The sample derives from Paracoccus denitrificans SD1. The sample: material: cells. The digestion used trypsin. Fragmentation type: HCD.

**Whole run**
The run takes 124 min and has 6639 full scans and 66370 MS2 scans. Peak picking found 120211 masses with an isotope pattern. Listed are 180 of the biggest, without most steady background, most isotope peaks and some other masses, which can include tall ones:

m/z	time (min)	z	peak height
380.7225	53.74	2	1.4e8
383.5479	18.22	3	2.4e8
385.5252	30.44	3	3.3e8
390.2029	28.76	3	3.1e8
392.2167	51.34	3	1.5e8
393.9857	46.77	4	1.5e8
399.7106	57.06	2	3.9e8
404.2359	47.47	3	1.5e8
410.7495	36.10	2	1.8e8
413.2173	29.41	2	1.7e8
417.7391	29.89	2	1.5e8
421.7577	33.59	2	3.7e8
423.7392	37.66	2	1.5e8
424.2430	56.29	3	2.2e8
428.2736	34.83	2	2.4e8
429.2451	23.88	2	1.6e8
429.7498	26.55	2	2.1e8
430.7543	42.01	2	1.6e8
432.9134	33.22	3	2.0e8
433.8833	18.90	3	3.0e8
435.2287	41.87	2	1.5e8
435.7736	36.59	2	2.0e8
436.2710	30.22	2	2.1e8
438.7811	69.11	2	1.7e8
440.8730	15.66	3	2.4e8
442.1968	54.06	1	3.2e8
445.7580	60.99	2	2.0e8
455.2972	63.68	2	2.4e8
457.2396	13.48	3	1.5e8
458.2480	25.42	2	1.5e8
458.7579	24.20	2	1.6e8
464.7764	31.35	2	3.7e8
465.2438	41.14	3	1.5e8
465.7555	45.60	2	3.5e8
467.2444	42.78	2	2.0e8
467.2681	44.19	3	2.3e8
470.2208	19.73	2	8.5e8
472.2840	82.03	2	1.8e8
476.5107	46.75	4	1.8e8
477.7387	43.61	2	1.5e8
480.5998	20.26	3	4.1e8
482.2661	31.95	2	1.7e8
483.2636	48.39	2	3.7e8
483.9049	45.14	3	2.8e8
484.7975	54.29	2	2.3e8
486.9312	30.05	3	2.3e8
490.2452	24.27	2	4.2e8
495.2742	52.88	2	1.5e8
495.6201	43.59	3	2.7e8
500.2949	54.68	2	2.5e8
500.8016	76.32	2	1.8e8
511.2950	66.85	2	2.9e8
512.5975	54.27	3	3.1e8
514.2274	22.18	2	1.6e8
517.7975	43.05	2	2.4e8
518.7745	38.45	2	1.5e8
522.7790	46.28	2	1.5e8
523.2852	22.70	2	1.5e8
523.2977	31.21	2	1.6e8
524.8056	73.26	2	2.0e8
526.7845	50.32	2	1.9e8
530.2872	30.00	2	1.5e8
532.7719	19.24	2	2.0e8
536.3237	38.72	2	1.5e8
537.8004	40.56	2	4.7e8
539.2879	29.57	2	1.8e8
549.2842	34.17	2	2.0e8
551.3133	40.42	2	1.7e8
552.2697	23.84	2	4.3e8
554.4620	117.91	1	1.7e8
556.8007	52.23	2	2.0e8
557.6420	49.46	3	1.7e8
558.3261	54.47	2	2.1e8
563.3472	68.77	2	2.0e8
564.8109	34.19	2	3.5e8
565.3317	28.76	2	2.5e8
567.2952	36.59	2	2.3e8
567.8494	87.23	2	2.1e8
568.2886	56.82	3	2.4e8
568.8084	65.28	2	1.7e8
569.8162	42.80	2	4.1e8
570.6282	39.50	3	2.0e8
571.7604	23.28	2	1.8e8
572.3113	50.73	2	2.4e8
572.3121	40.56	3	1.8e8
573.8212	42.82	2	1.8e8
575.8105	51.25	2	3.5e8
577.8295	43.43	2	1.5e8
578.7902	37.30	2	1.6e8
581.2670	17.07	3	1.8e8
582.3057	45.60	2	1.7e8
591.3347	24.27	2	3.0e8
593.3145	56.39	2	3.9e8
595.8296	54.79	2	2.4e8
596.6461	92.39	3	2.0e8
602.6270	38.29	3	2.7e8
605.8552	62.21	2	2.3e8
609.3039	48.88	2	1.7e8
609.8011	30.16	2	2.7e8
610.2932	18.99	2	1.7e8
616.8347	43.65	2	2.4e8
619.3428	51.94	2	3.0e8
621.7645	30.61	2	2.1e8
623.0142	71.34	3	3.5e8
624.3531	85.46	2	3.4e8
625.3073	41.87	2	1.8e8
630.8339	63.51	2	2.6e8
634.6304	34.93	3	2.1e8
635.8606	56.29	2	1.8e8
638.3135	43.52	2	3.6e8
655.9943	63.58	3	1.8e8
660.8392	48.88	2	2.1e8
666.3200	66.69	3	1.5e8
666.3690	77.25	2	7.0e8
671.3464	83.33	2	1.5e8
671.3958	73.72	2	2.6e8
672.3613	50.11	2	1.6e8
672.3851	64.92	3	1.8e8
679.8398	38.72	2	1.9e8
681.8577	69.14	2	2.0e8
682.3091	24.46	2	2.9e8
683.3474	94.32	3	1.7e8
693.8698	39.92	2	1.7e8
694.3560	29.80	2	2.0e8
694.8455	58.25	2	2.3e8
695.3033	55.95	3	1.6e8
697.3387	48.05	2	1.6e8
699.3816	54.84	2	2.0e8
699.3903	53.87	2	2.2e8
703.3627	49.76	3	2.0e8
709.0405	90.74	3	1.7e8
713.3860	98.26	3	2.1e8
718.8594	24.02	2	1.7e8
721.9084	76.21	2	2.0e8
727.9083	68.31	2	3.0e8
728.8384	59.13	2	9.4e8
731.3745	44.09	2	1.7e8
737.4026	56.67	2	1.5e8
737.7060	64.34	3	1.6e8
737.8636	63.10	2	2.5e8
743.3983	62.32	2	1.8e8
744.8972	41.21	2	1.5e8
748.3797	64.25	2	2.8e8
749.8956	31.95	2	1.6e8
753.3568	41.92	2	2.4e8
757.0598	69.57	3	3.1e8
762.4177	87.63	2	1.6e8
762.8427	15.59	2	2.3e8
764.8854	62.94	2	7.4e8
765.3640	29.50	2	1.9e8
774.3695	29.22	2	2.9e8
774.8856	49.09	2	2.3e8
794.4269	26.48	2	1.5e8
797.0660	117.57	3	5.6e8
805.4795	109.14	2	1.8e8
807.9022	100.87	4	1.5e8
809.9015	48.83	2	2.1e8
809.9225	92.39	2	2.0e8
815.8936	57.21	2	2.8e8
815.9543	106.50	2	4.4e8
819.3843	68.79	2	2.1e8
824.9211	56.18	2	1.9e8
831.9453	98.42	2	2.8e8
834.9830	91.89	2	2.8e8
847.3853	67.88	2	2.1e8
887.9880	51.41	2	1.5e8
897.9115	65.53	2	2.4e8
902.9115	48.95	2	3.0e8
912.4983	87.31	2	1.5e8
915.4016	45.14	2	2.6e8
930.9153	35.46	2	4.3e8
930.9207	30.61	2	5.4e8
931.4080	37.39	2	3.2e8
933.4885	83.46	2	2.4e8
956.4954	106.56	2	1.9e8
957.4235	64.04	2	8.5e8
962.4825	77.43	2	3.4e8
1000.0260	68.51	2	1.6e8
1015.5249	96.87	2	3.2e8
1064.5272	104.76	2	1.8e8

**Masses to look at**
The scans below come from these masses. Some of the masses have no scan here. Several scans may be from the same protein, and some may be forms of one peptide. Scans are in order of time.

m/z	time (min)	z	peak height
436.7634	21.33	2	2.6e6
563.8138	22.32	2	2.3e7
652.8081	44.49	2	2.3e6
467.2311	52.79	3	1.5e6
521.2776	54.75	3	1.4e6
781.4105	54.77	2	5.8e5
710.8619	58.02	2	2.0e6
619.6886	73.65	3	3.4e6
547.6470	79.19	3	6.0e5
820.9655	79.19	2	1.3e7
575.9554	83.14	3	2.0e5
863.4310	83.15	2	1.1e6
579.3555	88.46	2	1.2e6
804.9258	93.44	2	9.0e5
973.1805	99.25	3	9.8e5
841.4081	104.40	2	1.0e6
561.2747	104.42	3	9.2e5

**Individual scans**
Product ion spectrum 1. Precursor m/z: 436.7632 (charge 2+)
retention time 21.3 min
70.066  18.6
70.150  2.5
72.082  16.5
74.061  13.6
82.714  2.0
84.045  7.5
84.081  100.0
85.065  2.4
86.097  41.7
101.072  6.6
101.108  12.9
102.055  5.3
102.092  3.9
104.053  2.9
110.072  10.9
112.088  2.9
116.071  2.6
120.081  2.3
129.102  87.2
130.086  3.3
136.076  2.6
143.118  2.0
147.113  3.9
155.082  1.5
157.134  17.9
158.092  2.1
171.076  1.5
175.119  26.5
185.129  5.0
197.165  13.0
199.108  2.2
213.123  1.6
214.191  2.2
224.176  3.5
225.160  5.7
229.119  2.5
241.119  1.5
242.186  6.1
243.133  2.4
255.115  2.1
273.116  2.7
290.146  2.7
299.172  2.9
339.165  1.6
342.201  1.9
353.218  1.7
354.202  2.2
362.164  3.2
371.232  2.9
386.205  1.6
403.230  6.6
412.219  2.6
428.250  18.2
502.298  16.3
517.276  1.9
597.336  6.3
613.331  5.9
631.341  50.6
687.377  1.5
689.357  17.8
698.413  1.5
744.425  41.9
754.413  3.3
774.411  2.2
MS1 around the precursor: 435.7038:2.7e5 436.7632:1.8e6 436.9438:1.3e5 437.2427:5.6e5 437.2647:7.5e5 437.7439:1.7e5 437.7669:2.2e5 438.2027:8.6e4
What each peak is:
m/z 72.082: imm(V)
m/z 84.045: imm(E-H2O)
m/z 84.081: imm(K-NH3)
m/z 86.097: imm(L/I)
m/z 101.108: a1
m/z 102.055: imm(E)
m/z 112.088: imm(R-NH3)
m/z 158.092: y1-NH3
m/z 175.119: y1
m/z 214.191: a2
m/z 224.176: b2-H2O
m/z 225.160: b2-NH3
m/z 229.119: int. EV
m/z 242.186: b2
m/z 243.133: int. LE
m/z 273.116: y2-NH3
m/z 290.146: y2
m/z 342.201: int. LEV
m/z 353.218: b3-H2O
m/z 354.202: b3-NH3
m/z 371.232: b3
m/z 386.205: y3-NH3
m/z 403.230: y3
m/z 428.250: parent-NH3 2+
m/z 502.298: y4
m/z 613.331: y5-H2O
m/z 631.341: y5
m/z 698.413: b6
m/z 744.425: y6
Peptide matches:
- KLEVIDR: confident
From: Acetyl-coenzyme A carboxylase carboxyl transferase subunit alpha (accA, A1B4I6)

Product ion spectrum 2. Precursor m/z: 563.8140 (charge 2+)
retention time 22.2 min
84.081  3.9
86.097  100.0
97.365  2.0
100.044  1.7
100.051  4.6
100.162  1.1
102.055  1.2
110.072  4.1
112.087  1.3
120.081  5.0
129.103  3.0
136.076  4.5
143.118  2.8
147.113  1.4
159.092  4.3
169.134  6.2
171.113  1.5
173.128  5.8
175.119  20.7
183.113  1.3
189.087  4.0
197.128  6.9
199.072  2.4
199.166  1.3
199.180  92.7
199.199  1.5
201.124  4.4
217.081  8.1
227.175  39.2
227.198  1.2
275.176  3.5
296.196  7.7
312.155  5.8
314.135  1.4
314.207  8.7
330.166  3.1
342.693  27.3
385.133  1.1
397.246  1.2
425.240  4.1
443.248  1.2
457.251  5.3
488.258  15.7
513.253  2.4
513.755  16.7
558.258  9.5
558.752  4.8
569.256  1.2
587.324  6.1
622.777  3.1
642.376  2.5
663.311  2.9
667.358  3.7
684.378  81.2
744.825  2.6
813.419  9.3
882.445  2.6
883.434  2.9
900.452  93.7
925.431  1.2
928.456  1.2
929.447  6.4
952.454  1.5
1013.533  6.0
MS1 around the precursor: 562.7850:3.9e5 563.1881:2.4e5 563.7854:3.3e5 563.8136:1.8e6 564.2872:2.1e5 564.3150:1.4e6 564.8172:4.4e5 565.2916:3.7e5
What each peak is:
m/z 86.097: imm(L/I)
m/z 102.055: imm(E)
m/z 112.087: imm(R-NH3)
m/z 169.134: int. PV-CO
m/z 173.128: int. IS-CO
m/z 175.119: y1
m/z 183.113: int. IS-H2O
m/z 189.087: int. SE-CO
m/z 197.128: int. PV
m/z 199.072: int. SE-H2O
m/z 199.180: a2
m/z 201.124: int. IS
m/z 217.081: int. SE
m/z 227.175: b2
m/z 296.196: b3-H2O
m/z 312.155: int. ISE-H2O
m/z 314.135: int. SEP
m/z 314.207: b3
m/z 330.166: int. ISE
m/z 342.693: y7 2+
m/z 425.240: b4-H2O
m/z 443.248: b4
m/z 488.258: y5
m/z 587.324: y6
m/z 667.358: y7-NH3
m/z 684.378: y7
m/z 813.419: y8
m/z 882.445: y9-H2O
m/z 883.434: y9-NH3
m/z 900.452: y9
m/z 1013.533: y10
Peptide matches:
- IISEPVGGAQR: confident
From: Acetyl-coenzyme A carboxylase carboxyl transferase subunit alpha (accA, A1B4I6)

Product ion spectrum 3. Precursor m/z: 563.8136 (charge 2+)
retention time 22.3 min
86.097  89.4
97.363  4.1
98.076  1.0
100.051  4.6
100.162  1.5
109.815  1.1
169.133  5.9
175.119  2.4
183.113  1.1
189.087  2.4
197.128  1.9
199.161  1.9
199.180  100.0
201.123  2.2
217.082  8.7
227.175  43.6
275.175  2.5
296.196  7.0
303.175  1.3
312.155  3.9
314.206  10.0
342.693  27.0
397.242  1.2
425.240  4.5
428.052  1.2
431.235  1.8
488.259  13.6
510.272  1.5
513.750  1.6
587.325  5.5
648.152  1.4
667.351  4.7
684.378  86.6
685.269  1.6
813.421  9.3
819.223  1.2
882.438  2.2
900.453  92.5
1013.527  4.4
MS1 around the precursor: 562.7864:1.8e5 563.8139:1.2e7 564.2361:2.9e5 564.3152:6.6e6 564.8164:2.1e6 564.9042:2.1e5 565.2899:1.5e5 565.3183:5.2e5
The same precursor as scan 2 and at about the same time. Recurring here: that scan's y1, y5, y6, y7, y7 2+, y8, y9 and y10.
What each peak is:
m/z 86.097: imm(L/I)
m/z 169.133: int. PV-CO
m/z 175.119: y1
m/z 183.113: int. IS-H2O
m/z 189.087: int. SE-CO
m/z 197.128: int. PV
m/z 199.180: a2
m/z 201.123: int. IS
m/z 217.082: int. SE
m/z 227.175: b2
m/z 296.196: b3-H2O
m/z 303.175: y2
m/z 314.206: b3
m/z 342.693: y7 2+
m/z 425.240: b4-H2O
m/z 431.235: y4
m/z 488.259: y5
m/z 587.325: y6
m/z 667.351: y7-NH3
m/z 684.378: y7
m/z 813.421: y8
m/z 882.438: y9-H2O
m/z 900.453: y9
m/z 1013.527: y10
Peptide matches:
- IISEPVGGAQR: confident
From: Acetyl-coenzyme A carboxylase carboxyl transferase subunit alpha (accA, A1B4I6)

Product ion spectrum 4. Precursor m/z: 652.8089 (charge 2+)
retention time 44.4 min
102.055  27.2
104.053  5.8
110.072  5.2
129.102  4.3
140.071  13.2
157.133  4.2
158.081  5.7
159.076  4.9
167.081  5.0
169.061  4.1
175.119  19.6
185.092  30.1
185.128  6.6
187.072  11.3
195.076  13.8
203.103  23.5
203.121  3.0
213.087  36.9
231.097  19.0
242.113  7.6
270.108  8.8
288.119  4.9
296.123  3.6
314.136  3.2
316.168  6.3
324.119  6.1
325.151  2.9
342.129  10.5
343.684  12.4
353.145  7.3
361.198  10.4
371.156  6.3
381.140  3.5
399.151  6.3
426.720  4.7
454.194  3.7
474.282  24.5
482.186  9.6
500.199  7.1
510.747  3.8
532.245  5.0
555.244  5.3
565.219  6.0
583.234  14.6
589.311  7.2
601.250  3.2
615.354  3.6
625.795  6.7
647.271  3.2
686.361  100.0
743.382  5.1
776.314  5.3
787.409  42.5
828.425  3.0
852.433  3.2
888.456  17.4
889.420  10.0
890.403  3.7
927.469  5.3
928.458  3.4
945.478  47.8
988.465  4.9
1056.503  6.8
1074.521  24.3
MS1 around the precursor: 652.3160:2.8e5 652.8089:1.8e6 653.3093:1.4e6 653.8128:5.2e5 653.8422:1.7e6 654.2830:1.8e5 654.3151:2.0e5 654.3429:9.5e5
What each peak is:
m/z 102.055: a1
m/z 159.076: int. GT
m/z 169.061: int. EG-H2O
m/z 175.119: y1
m/z 187.072: int. EG
m/z 203.103: a2
m/z 213.087: b2-H2O
m/z 231.097: b2
m/z 270.108: int. TEG-H2O
m/z 288.119: int. TEG
m/z 296.123: int. TPD-H2O
m/z 314.136: int. TPD
m/z 342.129: b3-H2O
m/z 343.684: y5 2+
m/z 361.198: y2
m/z 399.151: b4-H2O
m/z 474.282: y3
m/z 500.199: b5-H2O
m/z 589.311: y4
m/z 601.250: b6-H2O
m/z 686.361: y5
m/z 787.409: y6
m/z 888.456: y7
m/z 927.469: y8-H2O
m/z 928.458: y8-NH3
m/z 945.478: y8
m/z 1056.503: y9-H2O
m/z 1074.521: y9
Peptide matches:
- ETEGTTPDLWR: confident
From: Transcriptional regulator, AraC family with amidase-like domain (Pden_2953, A1B693)

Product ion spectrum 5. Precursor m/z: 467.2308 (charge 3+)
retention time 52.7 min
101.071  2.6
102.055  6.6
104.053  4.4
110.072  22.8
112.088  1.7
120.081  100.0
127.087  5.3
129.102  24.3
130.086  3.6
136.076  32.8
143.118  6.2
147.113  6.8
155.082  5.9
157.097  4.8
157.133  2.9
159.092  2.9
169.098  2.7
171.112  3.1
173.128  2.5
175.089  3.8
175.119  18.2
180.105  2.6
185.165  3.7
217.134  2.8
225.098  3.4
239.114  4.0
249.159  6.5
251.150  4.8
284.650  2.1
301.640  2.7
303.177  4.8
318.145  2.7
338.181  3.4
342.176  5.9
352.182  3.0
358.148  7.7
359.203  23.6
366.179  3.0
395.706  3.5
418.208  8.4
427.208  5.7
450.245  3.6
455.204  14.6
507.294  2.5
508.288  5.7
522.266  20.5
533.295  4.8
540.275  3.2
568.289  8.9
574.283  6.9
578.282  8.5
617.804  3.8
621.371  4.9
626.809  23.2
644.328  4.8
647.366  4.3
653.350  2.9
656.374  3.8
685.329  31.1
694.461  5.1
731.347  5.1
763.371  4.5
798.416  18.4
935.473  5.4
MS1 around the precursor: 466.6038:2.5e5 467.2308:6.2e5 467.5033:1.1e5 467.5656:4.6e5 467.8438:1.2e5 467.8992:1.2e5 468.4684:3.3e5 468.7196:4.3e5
What each peak is:
m/z 110.072: imm(H)
m/z 112.088: imm(R-NH3)
m/z 120.081: imm(F)
m/z 127.087: int. PG-CO
m/z 136.076: imm(Y)
m/z 155.082: int. PG
m/z 175.119: y1
m/z 180.105: y3 2+
m/z 217.134: a2
m/z 251.150: int. HL
m/z 301.640: b5 2+
m/z 318.145: int. PGY
m/z 342.176: y3-NH3
m/z 358.148: int. GYH
m/z 359.203: y3
m/z 418.208: y10 3+
m/z 455.204: int. PGYH
m/z 522.266: y4
m/z 568.289: int. PGYHL
m/z 578.282: y9 2+
m/z 617.804: y10-H2O 2+
m/z 626.809: y10 2+
m/z 685.329: y5
m/z 731.347: int. PGYHLY
m/z 798.416: y6
m/z 935.473: y7
Peptide matches:
- FPGYHLYYPSR: confident
From: Transcriptional regulator, LysR family (Pden_3237, A1B724)

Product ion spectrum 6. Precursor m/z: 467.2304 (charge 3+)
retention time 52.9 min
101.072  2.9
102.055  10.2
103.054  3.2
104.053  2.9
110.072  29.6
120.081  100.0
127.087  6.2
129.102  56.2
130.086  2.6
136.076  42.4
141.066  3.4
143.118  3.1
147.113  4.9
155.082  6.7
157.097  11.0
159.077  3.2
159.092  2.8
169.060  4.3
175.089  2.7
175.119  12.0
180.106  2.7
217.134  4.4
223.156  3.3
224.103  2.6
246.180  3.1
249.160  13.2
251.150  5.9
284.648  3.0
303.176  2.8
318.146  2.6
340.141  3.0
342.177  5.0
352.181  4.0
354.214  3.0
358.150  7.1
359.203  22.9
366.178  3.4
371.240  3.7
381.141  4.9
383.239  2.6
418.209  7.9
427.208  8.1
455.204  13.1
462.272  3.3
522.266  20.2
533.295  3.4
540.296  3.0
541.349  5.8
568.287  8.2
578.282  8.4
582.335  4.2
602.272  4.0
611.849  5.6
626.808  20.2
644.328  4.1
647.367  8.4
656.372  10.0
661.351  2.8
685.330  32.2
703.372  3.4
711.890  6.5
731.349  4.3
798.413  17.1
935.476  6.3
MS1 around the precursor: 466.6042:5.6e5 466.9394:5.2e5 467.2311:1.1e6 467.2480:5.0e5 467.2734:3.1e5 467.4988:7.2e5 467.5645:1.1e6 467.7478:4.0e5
Same precursor as scan 5 and at about the same time. Recurring here: scan 5's y3 2+, y4, y5, y6, y7, y9 2+, y10 2+ and y10 3+.
What each peak is:
m/z 110.072: imm(H)
m/z 120.081: imm(F)
m/z 127.087: int. PG-CO
m/z 136.076: imm(Y)
m/z 155.082: int. PG
m/z 175.119: y1
m/z 180.106: y3 2+
m/z 217.134: a2
m/z 223.156: int. HL-CO
m/z 251.150: int. HL
m/z 318.146: int. PGY
m/z 342.177: y3-NH3
m/z 358.150: int. GYH
m/z 359.203: y3
m/z 418.209: y10 3+
m/z 455.204: int. PGYH
m/z 522.266: y4
m/z 568.287: int. PGYHL
m/z 578.282: y9 2+
m/z 602.272: b5
m/z 626.808: y10 2+
m/z 685.330: y5
m/z 731.349: int. PGYHLY
m/z 798.413: y6
m/z 935.476: y7
Peptide matches:
- FPGYHLYYPSR: confident
From: Transcriptional regulator, LysR family (Pden_3237, A1B724)

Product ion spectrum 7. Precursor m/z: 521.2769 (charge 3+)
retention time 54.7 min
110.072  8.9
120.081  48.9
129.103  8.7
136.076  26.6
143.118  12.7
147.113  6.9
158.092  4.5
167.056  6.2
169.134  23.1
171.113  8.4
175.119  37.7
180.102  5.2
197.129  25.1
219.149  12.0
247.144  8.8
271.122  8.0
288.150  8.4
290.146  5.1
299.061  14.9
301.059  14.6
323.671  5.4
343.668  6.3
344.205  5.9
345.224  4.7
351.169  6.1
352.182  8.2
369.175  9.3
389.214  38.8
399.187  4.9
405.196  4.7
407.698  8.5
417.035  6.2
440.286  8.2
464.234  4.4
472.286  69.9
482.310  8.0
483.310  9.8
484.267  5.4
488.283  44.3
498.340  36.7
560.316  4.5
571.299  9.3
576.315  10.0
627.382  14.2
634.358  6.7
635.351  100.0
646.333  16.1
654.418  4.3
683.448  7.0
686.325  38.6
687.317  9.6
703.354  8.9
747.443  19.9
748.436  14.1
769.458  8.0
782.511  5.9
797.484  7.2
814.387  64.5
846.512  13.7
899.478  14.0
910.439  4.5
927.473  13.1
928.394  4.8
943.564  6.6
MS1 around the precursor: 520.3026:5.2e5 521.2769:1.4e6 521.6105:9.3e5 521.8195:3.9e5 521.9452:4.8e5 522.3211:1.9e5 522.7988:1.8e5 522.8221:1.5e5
What each peak is:
m/z 120.081: imm(F)
m/z 158.092: y1-NH3
m/z 169.134: int. PV-CO
m/z 175.119: y1
m/z 197.129: int. PV
m/z 219.149: int. FV-CO
m/z 247.144: int. FV
m/z 271.122: b2-NH3
m/z 288.150: b2
m/z 290.146: y2
m/z 343.668: b6 2+
m/z 389.214: y3
m/z 399.187: b7-NH3 2+
m/z 407.698: b7 2+
m/z 464.234: b8 2+
m/z 484.267: b4
m/z 488.283: y4
m/z 571.299: b5
m/z 635.351: y5
m/z 686.325: b6
m/z 748.436: y6
m/z 814.387: b7
m/z 899.478: a8
m/z 910.439: b8-NH3
m/z 927.473: b8
Peptide matches:
- MRPVSDQIFVVDR: confident
From: Transcriptional regulator, AraC family with amidase-like domain (Pden_2953, A1B693)

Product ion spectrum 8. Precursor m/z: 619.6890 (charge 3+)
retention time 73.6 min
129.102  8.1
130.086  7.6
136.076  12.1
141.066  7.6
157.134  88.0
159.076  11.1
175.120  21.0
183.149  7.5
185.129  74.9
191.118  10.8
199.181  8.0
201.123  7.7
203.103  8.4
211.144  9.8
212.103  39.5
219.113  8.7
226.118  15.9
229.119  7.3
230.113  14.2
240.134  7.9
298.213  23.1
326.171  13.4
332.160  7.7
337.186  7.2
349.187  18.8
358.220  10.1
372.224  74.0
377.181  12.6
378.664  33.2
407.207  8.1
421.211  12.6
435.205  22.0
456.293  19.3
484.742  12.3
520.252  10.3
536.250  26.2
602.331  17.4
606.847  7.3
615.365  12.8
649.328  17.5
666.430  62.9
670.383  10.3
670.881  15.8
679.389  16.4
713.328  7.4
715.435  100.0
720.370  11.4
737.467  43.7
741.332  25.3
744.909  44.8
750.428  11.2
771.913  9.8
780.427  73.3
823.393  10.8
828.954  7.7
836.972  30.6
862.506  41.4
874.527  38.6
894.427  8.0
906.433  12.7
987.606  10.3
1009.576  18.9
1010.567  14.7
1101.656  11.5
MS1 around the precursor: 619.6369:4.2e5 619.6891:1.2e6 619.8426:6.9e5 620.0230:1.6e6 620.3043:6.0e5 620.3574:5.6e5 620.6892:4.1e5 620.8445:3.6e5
What each peak is:
m/z 157.134: a2
m/z 175.120: y1
m/z 183.149: int. PL-CO
m/z 185.129: b2
m/z 211.144: int. PL
m/z 298.213: b3
m/z 456.293: y4
m/z 606.847: y11-NH3 2+
m/z 615.365: y11 2+
m/z 666.430: y6
m/z 670.881: y12-NH3 2+
m/z 679.389: y12 2+
m/z 737.467: y7
m/z 744.909: y13 2+
m/z 771.913: y14-NH3 2+
m/z 780.427: y14 2+
m/z 836.972: y15 2+
m/z 874.527: y8
m/z 987.606: y9
m/z 1101.656: y10
Peptide matches:
- ALLAMQQNLHAPLPIAR: confident
From: Transcriptional regulator, AraC family with amidase-like domain (Pden_2953, A1B693)

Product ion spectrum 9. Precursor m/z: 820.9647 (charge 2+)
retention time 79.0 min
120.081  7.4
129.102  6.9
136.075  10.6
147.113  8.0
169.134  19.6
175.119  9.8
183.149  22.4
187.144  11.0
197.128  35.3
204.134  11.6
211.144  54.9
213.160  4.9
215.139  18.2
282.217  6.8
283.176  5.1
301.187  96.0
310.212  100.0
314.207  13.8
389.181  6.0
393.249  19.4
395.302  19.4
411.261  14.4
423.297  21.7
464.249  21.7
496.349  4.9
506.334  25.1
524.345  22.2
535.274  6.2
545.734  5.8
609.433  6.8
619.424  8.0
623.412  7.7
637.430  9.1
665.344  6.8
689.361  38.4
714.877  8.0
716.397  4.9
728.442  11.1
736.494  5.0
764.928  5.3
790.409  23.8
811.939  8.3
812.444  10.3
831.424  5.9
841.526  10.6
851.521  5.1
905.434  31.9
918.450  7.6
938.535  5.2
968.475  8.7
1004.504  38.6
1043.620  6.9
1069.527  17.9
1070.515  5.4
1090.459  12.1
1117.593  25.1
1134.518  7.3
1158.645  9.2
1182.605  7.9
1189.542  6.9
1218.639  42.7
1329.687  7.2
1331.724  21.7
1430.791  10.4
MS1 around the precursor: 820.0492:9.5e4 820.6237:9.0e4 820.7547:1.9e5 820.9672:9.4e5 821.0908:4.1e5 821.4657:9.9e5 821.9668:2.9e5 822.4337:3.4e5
What each peak is:
m/z 129.102: y1-H2O
m/z 136.075: imm(Y)
m/z 147.113: y1
m/z 169.134: int. PV-CO
m/z 183.149: a2
m/z 187.144: int. IT-CO
m/z 197.128: int. PV
m/z 204.134: y2
m/z 211.144: b2
m/z 213.160: int. VI
m/z 215.139: int. IT
m/z 282.217: a3
m/z 283.176: y3-H2O
m/z 301.187: y3
m/z 310.212: b3
m/z 314.207: int. VIT
m/z 389.181: int. PGAY
m/z 395.302: a4
m/z 411.261: int. PVIT
m/z 423.297: b4
m/z 464.249: y4
m/z 496.349: a5
m/z 506.334: b5-H2O
m/z 524.345: b5
m/z 609.433: a6
m/z 619.424: b6-H2O
m/z 623.412: int. PVITLV
m/z 637.430: b6
m/z 689.361: y7
m/z 736.494: b7
m/z 790.409: y8
m/z 851.521: b8
m/z 905.434: y9
m/z 1004.504: y10
m/z 1117.593: y11
m/z 1218.639: y12
m/z 1331.724: y13
m/z 1430.791: y14
Peptide matches:
- LPVITLVDTPGAYPGK: confident
From: Acetyl-coenzyme A carboxylase carboxyl transferase subunit alpha (accA, A1B4I6)
Probably co-isolated: FVHQGMTSSDVLDTTLNVQLVR [z=3] - y1 175.119, y6 728.442, y7 841.526, y9 1043.620, b10 1090.459, y10 1158.645

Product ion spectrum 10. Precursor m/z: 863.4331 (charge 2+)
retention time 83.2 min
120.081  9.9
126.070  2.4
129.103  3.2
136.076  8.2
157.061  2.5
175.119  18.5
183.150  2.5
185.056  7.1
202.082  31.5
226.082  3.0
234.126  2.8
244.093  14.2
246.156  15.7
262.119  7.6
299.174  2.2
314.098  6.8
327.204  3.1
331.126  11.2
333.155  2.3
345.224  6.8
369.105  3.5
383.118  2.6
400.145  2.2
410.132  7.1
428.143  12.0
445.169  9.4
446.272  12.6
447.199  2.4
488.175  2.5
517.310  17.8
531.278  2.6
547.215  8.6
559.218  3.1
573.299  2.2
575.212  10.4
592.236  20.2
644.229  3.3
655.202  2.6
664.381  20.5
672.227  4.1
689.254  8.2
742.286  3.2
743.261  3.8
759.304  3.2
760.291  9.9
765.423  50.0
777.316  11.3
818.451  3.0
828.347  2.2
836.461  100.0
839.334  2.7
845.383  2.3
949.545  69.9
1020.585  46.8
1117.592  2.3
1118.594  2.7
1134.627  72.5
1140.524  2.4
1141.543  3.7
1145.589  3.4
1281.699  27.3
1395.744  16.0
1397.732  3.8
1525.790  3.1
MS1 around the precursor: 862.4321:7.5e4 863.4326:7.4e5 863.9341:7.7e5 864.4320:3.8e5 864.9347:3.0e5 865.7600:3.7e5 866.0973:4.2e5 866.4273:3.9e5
What each peak is:
m/z 120.081: imm(F)
m/z 175.119: y1
m/z 185.056: b2-NH3
m/z 202.082: b2
m/z 226.082: int. NE-H2O
m/z 234.126: int. NF-CO
m/z 244.093: int. NE
m/z 246.156: y2
m/z 262.119: int. NF
m/z 299.174: int. NAL
m/z 314.098: b3-NH3
m/z 331.126: b3
m/z 333.155: int. FNA
m/z 345.224: y3
m/z 428.143: b4-NH3
m/z 445.169: b4
m/z 446.272: y4
m/z 447.199: int. NFNA
m/z 517.310: y5
m/z 575.212: b5-NH3
m/z 592.236: b5
m/z 664.381: y6
m/z 689.254: b6-NH3
m/z 759.304: b7-H2O
m/z 760.291: b7-NH3
m/z 765.423: y7
m/z 777.316: b7
m/z 818.451: y8-H2O
m/z 836.461: y8
m/z 949.545: y9
m/z 1020.585: y10
m/z 1117.592: y11-NH3
m/z 1118.594: y11-NH3 isotope
m/z 1134.627: y11
m/z 1281.699: y12
m/z 1395.744: y13
Peptide matches:
- SNENFNALATFATVAR: confident
From: Transcriptional regulator, LysR family (Pden_3237, A1B724)

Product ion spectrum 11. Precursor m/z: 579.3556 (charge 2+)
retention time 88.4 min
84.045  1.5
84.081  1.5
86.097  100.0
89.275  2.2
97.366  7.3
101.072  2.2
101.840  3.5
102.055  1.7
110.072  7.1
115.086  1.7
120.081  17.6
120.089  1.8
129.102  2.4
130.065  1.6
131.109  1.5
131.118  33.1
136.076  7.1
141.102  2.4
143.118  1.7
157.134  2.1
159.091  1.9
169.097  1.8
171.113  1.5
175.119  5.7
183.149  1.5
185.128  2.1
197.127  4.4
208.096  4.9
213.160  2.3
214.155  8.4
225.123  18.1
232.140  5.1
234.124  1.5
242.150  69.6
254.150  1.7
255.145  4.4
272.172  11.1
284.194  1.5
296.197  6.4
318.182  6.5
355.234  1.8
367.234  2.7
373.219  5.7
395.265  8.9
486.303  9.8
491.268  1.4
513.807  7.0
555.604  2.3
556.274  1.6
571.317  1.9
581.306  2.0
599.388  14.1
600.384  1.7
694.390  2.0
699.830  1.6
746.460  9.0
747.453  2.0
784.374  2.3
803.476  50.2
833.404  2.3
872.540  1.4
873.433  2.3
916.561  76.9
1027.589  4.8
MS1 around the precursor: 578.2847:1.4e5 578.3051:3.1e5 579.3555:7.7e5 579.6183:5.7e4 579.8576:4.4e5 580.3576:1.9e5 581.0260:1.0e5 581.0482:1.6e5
What each peak is:
m/z 84.045: imm(Q-NH3)
m/z 86.097: imm(L/I)
m/z 101.072: imm(Q)
m/z 120.081: imm(F)
m/z 143.118: int. IG-CO
m/z 171.113: int. IG
m/z 175.119: y1
m/z 214.155: a2
m/z 225.123: b2-NH3
m/z 242.150: b2
m/z 255.145: y2-NH3
m/z 272.172: y2
m/z 318.182: int. IGF
m/z 355.234: b3
m/z 373.219: y3
m/z 486.303: y4
m/z 513.807: y9-H2O 2+
m/z 599.388: y5
m/z 746.460: y6
m/z 803.476: y7
m/z 916.561: y8
m/z 1027.589: y9-NH3
Peptide matches:
- LQIGFLLTPR: confident
From: Transcriptional regulator, AraC family with amidase-like domain (Pden_2953, A1B693)

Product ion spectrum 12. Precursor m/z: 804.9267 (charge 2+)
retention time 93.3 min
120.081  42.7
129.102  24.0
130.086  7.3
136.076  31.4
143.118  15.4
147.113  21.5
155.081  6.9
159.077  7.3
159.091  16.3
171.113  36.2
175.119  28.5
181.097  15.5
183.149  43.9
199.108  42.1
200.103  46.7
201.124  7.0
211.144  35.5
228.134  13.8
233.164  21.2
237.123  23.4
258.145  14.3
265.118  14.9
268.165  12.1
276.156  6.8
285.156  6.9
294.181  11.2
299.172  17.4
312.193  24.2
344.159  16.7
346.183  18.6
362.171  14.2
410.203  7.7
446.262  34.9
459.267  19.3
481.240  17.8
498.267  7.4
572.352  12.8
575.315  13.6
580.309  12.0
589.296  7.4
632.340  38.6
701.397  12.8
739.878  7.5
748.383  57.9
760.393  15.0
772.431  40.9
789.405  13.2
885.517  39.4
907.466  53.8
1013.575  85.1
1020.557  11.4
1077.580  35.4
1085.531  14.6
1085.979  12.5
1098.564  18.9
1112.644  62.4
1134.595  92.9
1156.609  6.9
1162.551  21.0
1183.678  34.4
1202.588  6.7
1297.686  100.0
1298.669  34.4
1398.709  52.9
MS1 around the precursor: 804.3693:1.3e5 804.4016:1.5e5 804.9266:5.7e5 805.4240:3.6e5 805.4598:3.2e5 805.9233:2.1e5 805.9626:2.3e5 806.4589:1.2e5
What each peak is:
m/z 120.081: imm(F)
m/z 129.102: y1-H2O
m/z 130.086: y1-NH3
m/z 136.076: imm(Y)
m/z 143.118: int. GI-CO
m/z 147.113: y1
m/z 159.091: imm(W)
m/z 171.113: int. GI
m/z 181.097: int. PT-H2O
m/z 183.149: a2
m/z 199.108: int. PT
m/z 211.144: b2
m/z 228.134: int. GGI
m/z 237.123: int. TY-CO
m/z 258.145: y2-H2O
m/z 265.118: int. TY
m/z 276.156: y2
m/z 294.181: b3-H2O
m/z 312.193: b3
m/z 344.159: int. PTY-H2O
m/z 362.171: int. PTY
m/z 446.262: y4
m/z 589.296: b6
m/z 632.340: y5
m/z 748.383: y13 2+
m/z 760.393: y6
m/z 907.466: y7
m/z 1020.557: y8
m/z 1077.580: y9
m/z 1134.595: y10
m/z 1202.588: b11-H2O
m/z 1398.709: y12
Peptide matches:
- LPTYGGIFQWGLEK: confident
From: Transcriptional regulator, LysR family (Pden_3237, A1B724)
Probably co-isolated: GAALNAVQIAELLGNR [z=2] - y1 175.119, b3 200.103, y3 346.183, y4 459.267, b6 498.267, y5 572.352, y6 701.397, y7 772.431, y8 885.517, y9 1013.575, y10 1112.644, y11 1183.678

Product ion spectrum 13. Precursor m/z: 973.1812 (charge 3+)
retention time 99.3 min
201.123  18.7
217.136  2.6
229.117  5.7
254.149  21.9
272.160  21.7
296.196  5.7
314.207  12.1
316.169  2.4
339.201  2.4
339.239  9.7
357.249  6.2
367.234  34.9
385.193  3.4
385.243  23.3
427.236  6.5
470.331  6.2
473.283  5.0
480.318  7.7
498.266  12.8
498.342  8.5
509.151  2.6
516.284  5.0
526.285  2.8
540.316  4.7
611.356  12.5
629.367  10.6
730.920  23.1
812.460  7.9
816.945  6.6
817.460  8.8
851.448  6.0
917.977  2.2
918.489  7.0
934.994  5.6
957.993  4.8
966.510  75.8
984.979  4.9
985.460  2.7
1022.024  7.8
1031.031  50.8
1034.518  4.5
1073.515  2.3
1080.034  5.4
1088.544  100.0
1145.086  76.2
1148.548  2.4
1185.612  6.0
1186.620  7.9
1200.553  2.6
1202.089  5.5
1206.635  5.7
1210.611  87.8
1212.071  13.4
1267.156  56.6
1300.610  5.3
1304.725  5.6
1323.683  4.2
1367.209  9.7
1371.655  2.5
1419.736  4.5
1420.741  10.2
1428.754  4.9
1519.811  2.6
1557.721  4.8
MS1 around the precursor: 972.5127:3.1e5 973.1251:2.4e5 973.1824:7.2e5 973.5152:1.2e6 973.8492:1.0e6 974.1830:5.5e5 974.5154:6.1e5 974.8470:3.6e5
What each peak is:
m/z 201.123: int. LS
m/z 229.117: int. ID
m/z 254.149: b3-H2O
m/z 272.160: b3
m/z 296.196: int. LSI-H2O
m/z 314.207: int. LSI
m/z 357.249: a4
m/z 367.234: b4-H2O
m/z 385.243: b4
m/z 473.283: y4
m/z 480.318: b5-H2O
m/z 540.316: y10 2+
m/z 611.356: b6-H2O
m/z 629.367: b6
m/z 730.920: y13 2+
m/z 812.460: y7
m/z 816.945: y15 2+
m/z 917.977: y17 2+
m/z 957.993: y18-NH3 2+
m/z 966.510: y18 2+
m/z 1022.024: y19-H2O 2+
m/z 1031.031: y19 2+
m/z 1080.034: y20-NH3 2+
m/z 1088.544: y20 2+
m/z 1145.086: y21 2+
m/z 1202.089: y22-NH3 2+
m/z 1210.611: y22 2+
m/z 1267.156: y23 2+
m/z 1304.725: y12
m/z 1323.683: y24 2+
m/z 1367.209: y25 2+
Peptide matches:
- ALSILMIDEPMAGDRPQPGLPLELNAR: confident
From: Transcriptional regulator, AraC family with amidase-like domain (Pden_2953, A1B693)

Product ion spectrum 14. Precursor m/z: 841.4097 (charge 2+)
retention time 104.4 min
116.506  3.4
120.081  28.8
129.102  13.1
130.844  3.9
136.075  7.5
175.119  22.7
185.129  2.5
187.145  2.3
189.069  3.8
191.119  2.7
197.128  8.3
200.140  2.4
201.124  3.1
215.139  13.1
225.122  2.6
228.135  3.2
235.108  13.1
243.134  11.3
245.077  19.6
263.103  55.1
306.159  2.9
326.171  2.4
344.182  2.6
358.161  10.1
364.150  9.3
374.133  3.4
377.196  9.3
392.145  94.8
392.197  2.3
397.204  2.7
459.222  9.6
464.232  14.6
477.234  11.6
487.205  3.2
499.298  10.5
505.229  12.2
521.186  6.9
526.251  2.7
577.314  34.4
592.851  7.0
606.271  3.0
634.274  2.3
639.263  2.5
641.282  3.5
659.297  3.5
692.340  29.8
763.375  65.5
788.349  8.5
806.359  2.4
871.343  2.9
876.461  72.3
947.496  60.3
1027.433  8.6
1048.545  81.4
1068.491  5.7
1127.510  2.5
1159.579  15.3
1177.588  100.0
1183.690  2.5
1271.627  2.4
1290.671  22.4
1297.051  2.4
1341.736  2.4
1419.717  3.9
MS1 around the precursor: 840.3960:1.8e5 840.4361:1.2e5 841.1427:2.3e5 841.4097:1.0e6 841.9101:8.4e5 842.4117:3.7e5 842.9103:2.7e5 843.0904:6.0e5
What each peak is:
m/z 120.081: imm(F)
m/z 175.119: y1
m/z 185.129: int. AL
m/z 201.124: int. LS
m/z 215.139: int. EI-CO
m/z 225.122: int. EI-H2O
m/z 235.108: a2
m/z 243.134: int. EI
m/z 245.077: int. DE
m/z 263.103: b2
m/z 306.159: y2
m/z 326.171: int. IET-H2O
m/z 344.182: int. IET
m/z 358.161: int. DEI
m/z 364.150: a3
m/z 374.133: b3-H2O
m/z 377.196: y3
m/z 392.145: b3
m/z 464.232: y4
m/z 477.234: a4
m/z 487.205: int. DEIE
m/z 505.229: b4
m/z 577.314: y5
m/z 634.274: b5
m/z 692.340: y6
m/z 763.375: y7
m/z 788.349: b7-H2O
m/z 806.359: b7
m/z 876.461: y8
m/z 947.496: y9
m/z 1048.545: y10
m/z 1159.579: y11-H2O
m/z 1177.588: y11
m/z 1290.671: y12
m/z 1419.717: y13
Peptide matches:
- FDEIETALADLSAMR: confident
From: Transcriptional regulator, LysR family (Pden_3237, A1B724)

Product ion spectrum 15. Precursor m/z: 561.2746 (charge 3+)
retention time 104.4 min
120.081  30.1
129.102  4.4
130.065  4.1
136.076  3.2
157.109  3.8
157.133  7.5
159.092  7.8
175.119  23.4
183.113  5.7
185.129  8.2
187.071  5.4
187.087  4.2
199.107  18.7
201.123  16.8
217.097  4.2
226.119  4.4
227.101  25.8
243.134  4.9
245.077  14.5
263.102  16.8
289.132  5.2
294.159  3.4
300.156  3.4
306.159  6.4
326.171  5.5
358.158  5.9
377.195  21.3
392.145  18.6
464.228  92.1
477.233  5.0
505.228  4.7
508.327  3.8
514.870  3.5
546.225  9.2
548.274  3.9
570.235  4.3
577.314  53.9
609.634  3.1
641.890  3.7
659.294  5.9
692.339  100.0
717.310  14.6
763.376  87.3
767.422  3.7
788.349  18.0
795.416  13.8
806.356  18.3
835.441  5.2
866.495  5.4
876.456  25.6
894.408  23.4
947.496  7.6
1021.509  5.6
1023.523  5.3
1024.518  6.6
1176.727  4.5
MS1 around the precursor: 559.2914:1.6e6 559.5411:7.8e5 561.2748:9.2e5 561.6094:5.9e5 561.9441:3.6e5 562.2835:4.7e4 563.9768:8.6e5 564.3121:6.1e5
The same neutral mass as scan 14, in a different charge state and at about the same time. Recurring here: that scan's y2, y3, y4, y5, y6, y7, y8 and y9.
What each peak is:
m/z 120.081: imm(F)
m/z 157.109: y1-H2O
m/z 157.133: int. AL-CO
m/z 175.119: y1
m/z 183.113: int. LS-H2O
m/z 185.129: int. AL
m/z 187.071: int. AD
m/z 201.123: int. LS
m/z 243.134: int. EI
m/z 245.077: int. DE
m/z 263.102: b2
m/z 289.132: y2-NH3
m/z 300.156: int. LAD
m/z 306.159: y2
m/z 358.158: int. DEI
m/z 377.195: y3
m/z 392.145: b3
m/z 464.228: y4
m/z 477.233: a4
m/z 505.228: b4
m/z 577.314: y5
m/z 692.339: y6
m/z 717.310: b6-H2O
m/z 763.376: y7
m/z 788.349: b7-H2O
m/z 806.356: b7
m/z 876.456: y8
m/z 947.496: y9
Peptide matches:
- FDEIETALADLSAMR: confident
From: Transcriptional regulator, LysR family (Pden_3237, A1B724)

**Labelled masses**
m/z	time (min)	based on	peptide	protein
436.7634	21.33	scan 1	KLEVIDR	accA
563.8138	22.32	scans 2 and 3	IISEPVGGAQR	accA
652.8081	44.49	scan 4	ETEGTTPDLWR	Transcriptional regulator, AraC family with amidase-like domain (A1B693)
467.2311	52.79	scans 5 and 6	FPGYHLYYPSR	Transcriptional regulator, LysR family (A1B724)
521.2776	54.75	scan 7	MRPVSDQIFVVDR	Transcriptional regulator, AraC family with amidase-like domain (A1B693)
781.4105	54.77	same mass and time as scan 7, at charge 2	MRPVSDQIFVVDR	Transcriptional regulator, AraC family with amidase-like domain (A1B693)
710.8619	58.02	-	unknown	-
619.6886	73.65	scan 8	ALLAMQQNLHAPLPIAR	Transcriptional regulator, AraC family with amidase-like domain (A1B693)
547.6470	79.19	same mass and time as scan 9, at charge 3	LPVITLVDTPGAYPGK	accA
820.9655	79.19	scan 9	LPVITLVDTPGAYPGK	accA
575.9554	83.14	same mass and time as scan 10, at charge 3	SNENFNALATFATVAR	Transcriptional regulator, LysR family (A1B724)
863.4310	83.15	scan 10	SNENFNALATFATVAR	Transcriptional regulator, LysR family (A1B724)
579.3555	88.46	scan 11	LQIGFLLTPR	Transcriptional regulator, AraC family with amidase-like domain (A1B693)
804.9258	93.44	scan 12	LPTYGGIFQWGLEK	Transcriptional regulator, LysR family (A1B724)
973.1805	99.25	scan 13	ALSILMIDEPMAGDRPQPGLPLELNAR	Transcriptional regulator, AraC family with amidase-like domain (A1B693)
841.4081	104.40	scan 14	FDEIETALADLSAMR	Transcriptional regulator, LysR family (A1B724)
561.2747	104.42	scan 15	FDEIETALADLSAMR	Transcriptional regulator, LysR family (A1B724)

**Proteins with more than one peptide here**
- Scans 1, 2, 3 and 9: 3 peptides of Acetyl-coenzyme A carboxylase carboxyl transferase subunit alpha (accA, A1B4I6). These scans cover residues 151-166 and 256-273 of its 318 residues.
- Scans 4, 7, 8, 11 and 13: 5 peptides of Transcriptional regulator, AraC family with amidase-like domain (Pden_2953, A1B693). These scans cover residues 27-36, 168-180, 211-237, 244-260 and 328-338 of its 349 residues.
- Scans 5, 6, 10, 12, 14 and 15: 4 peptides of Transcriptional regulator, LysR family (Pden_3237, A1B724). These scans cover residues 2-17, 75-89, 197-210 and 269-279 of its 297 residues.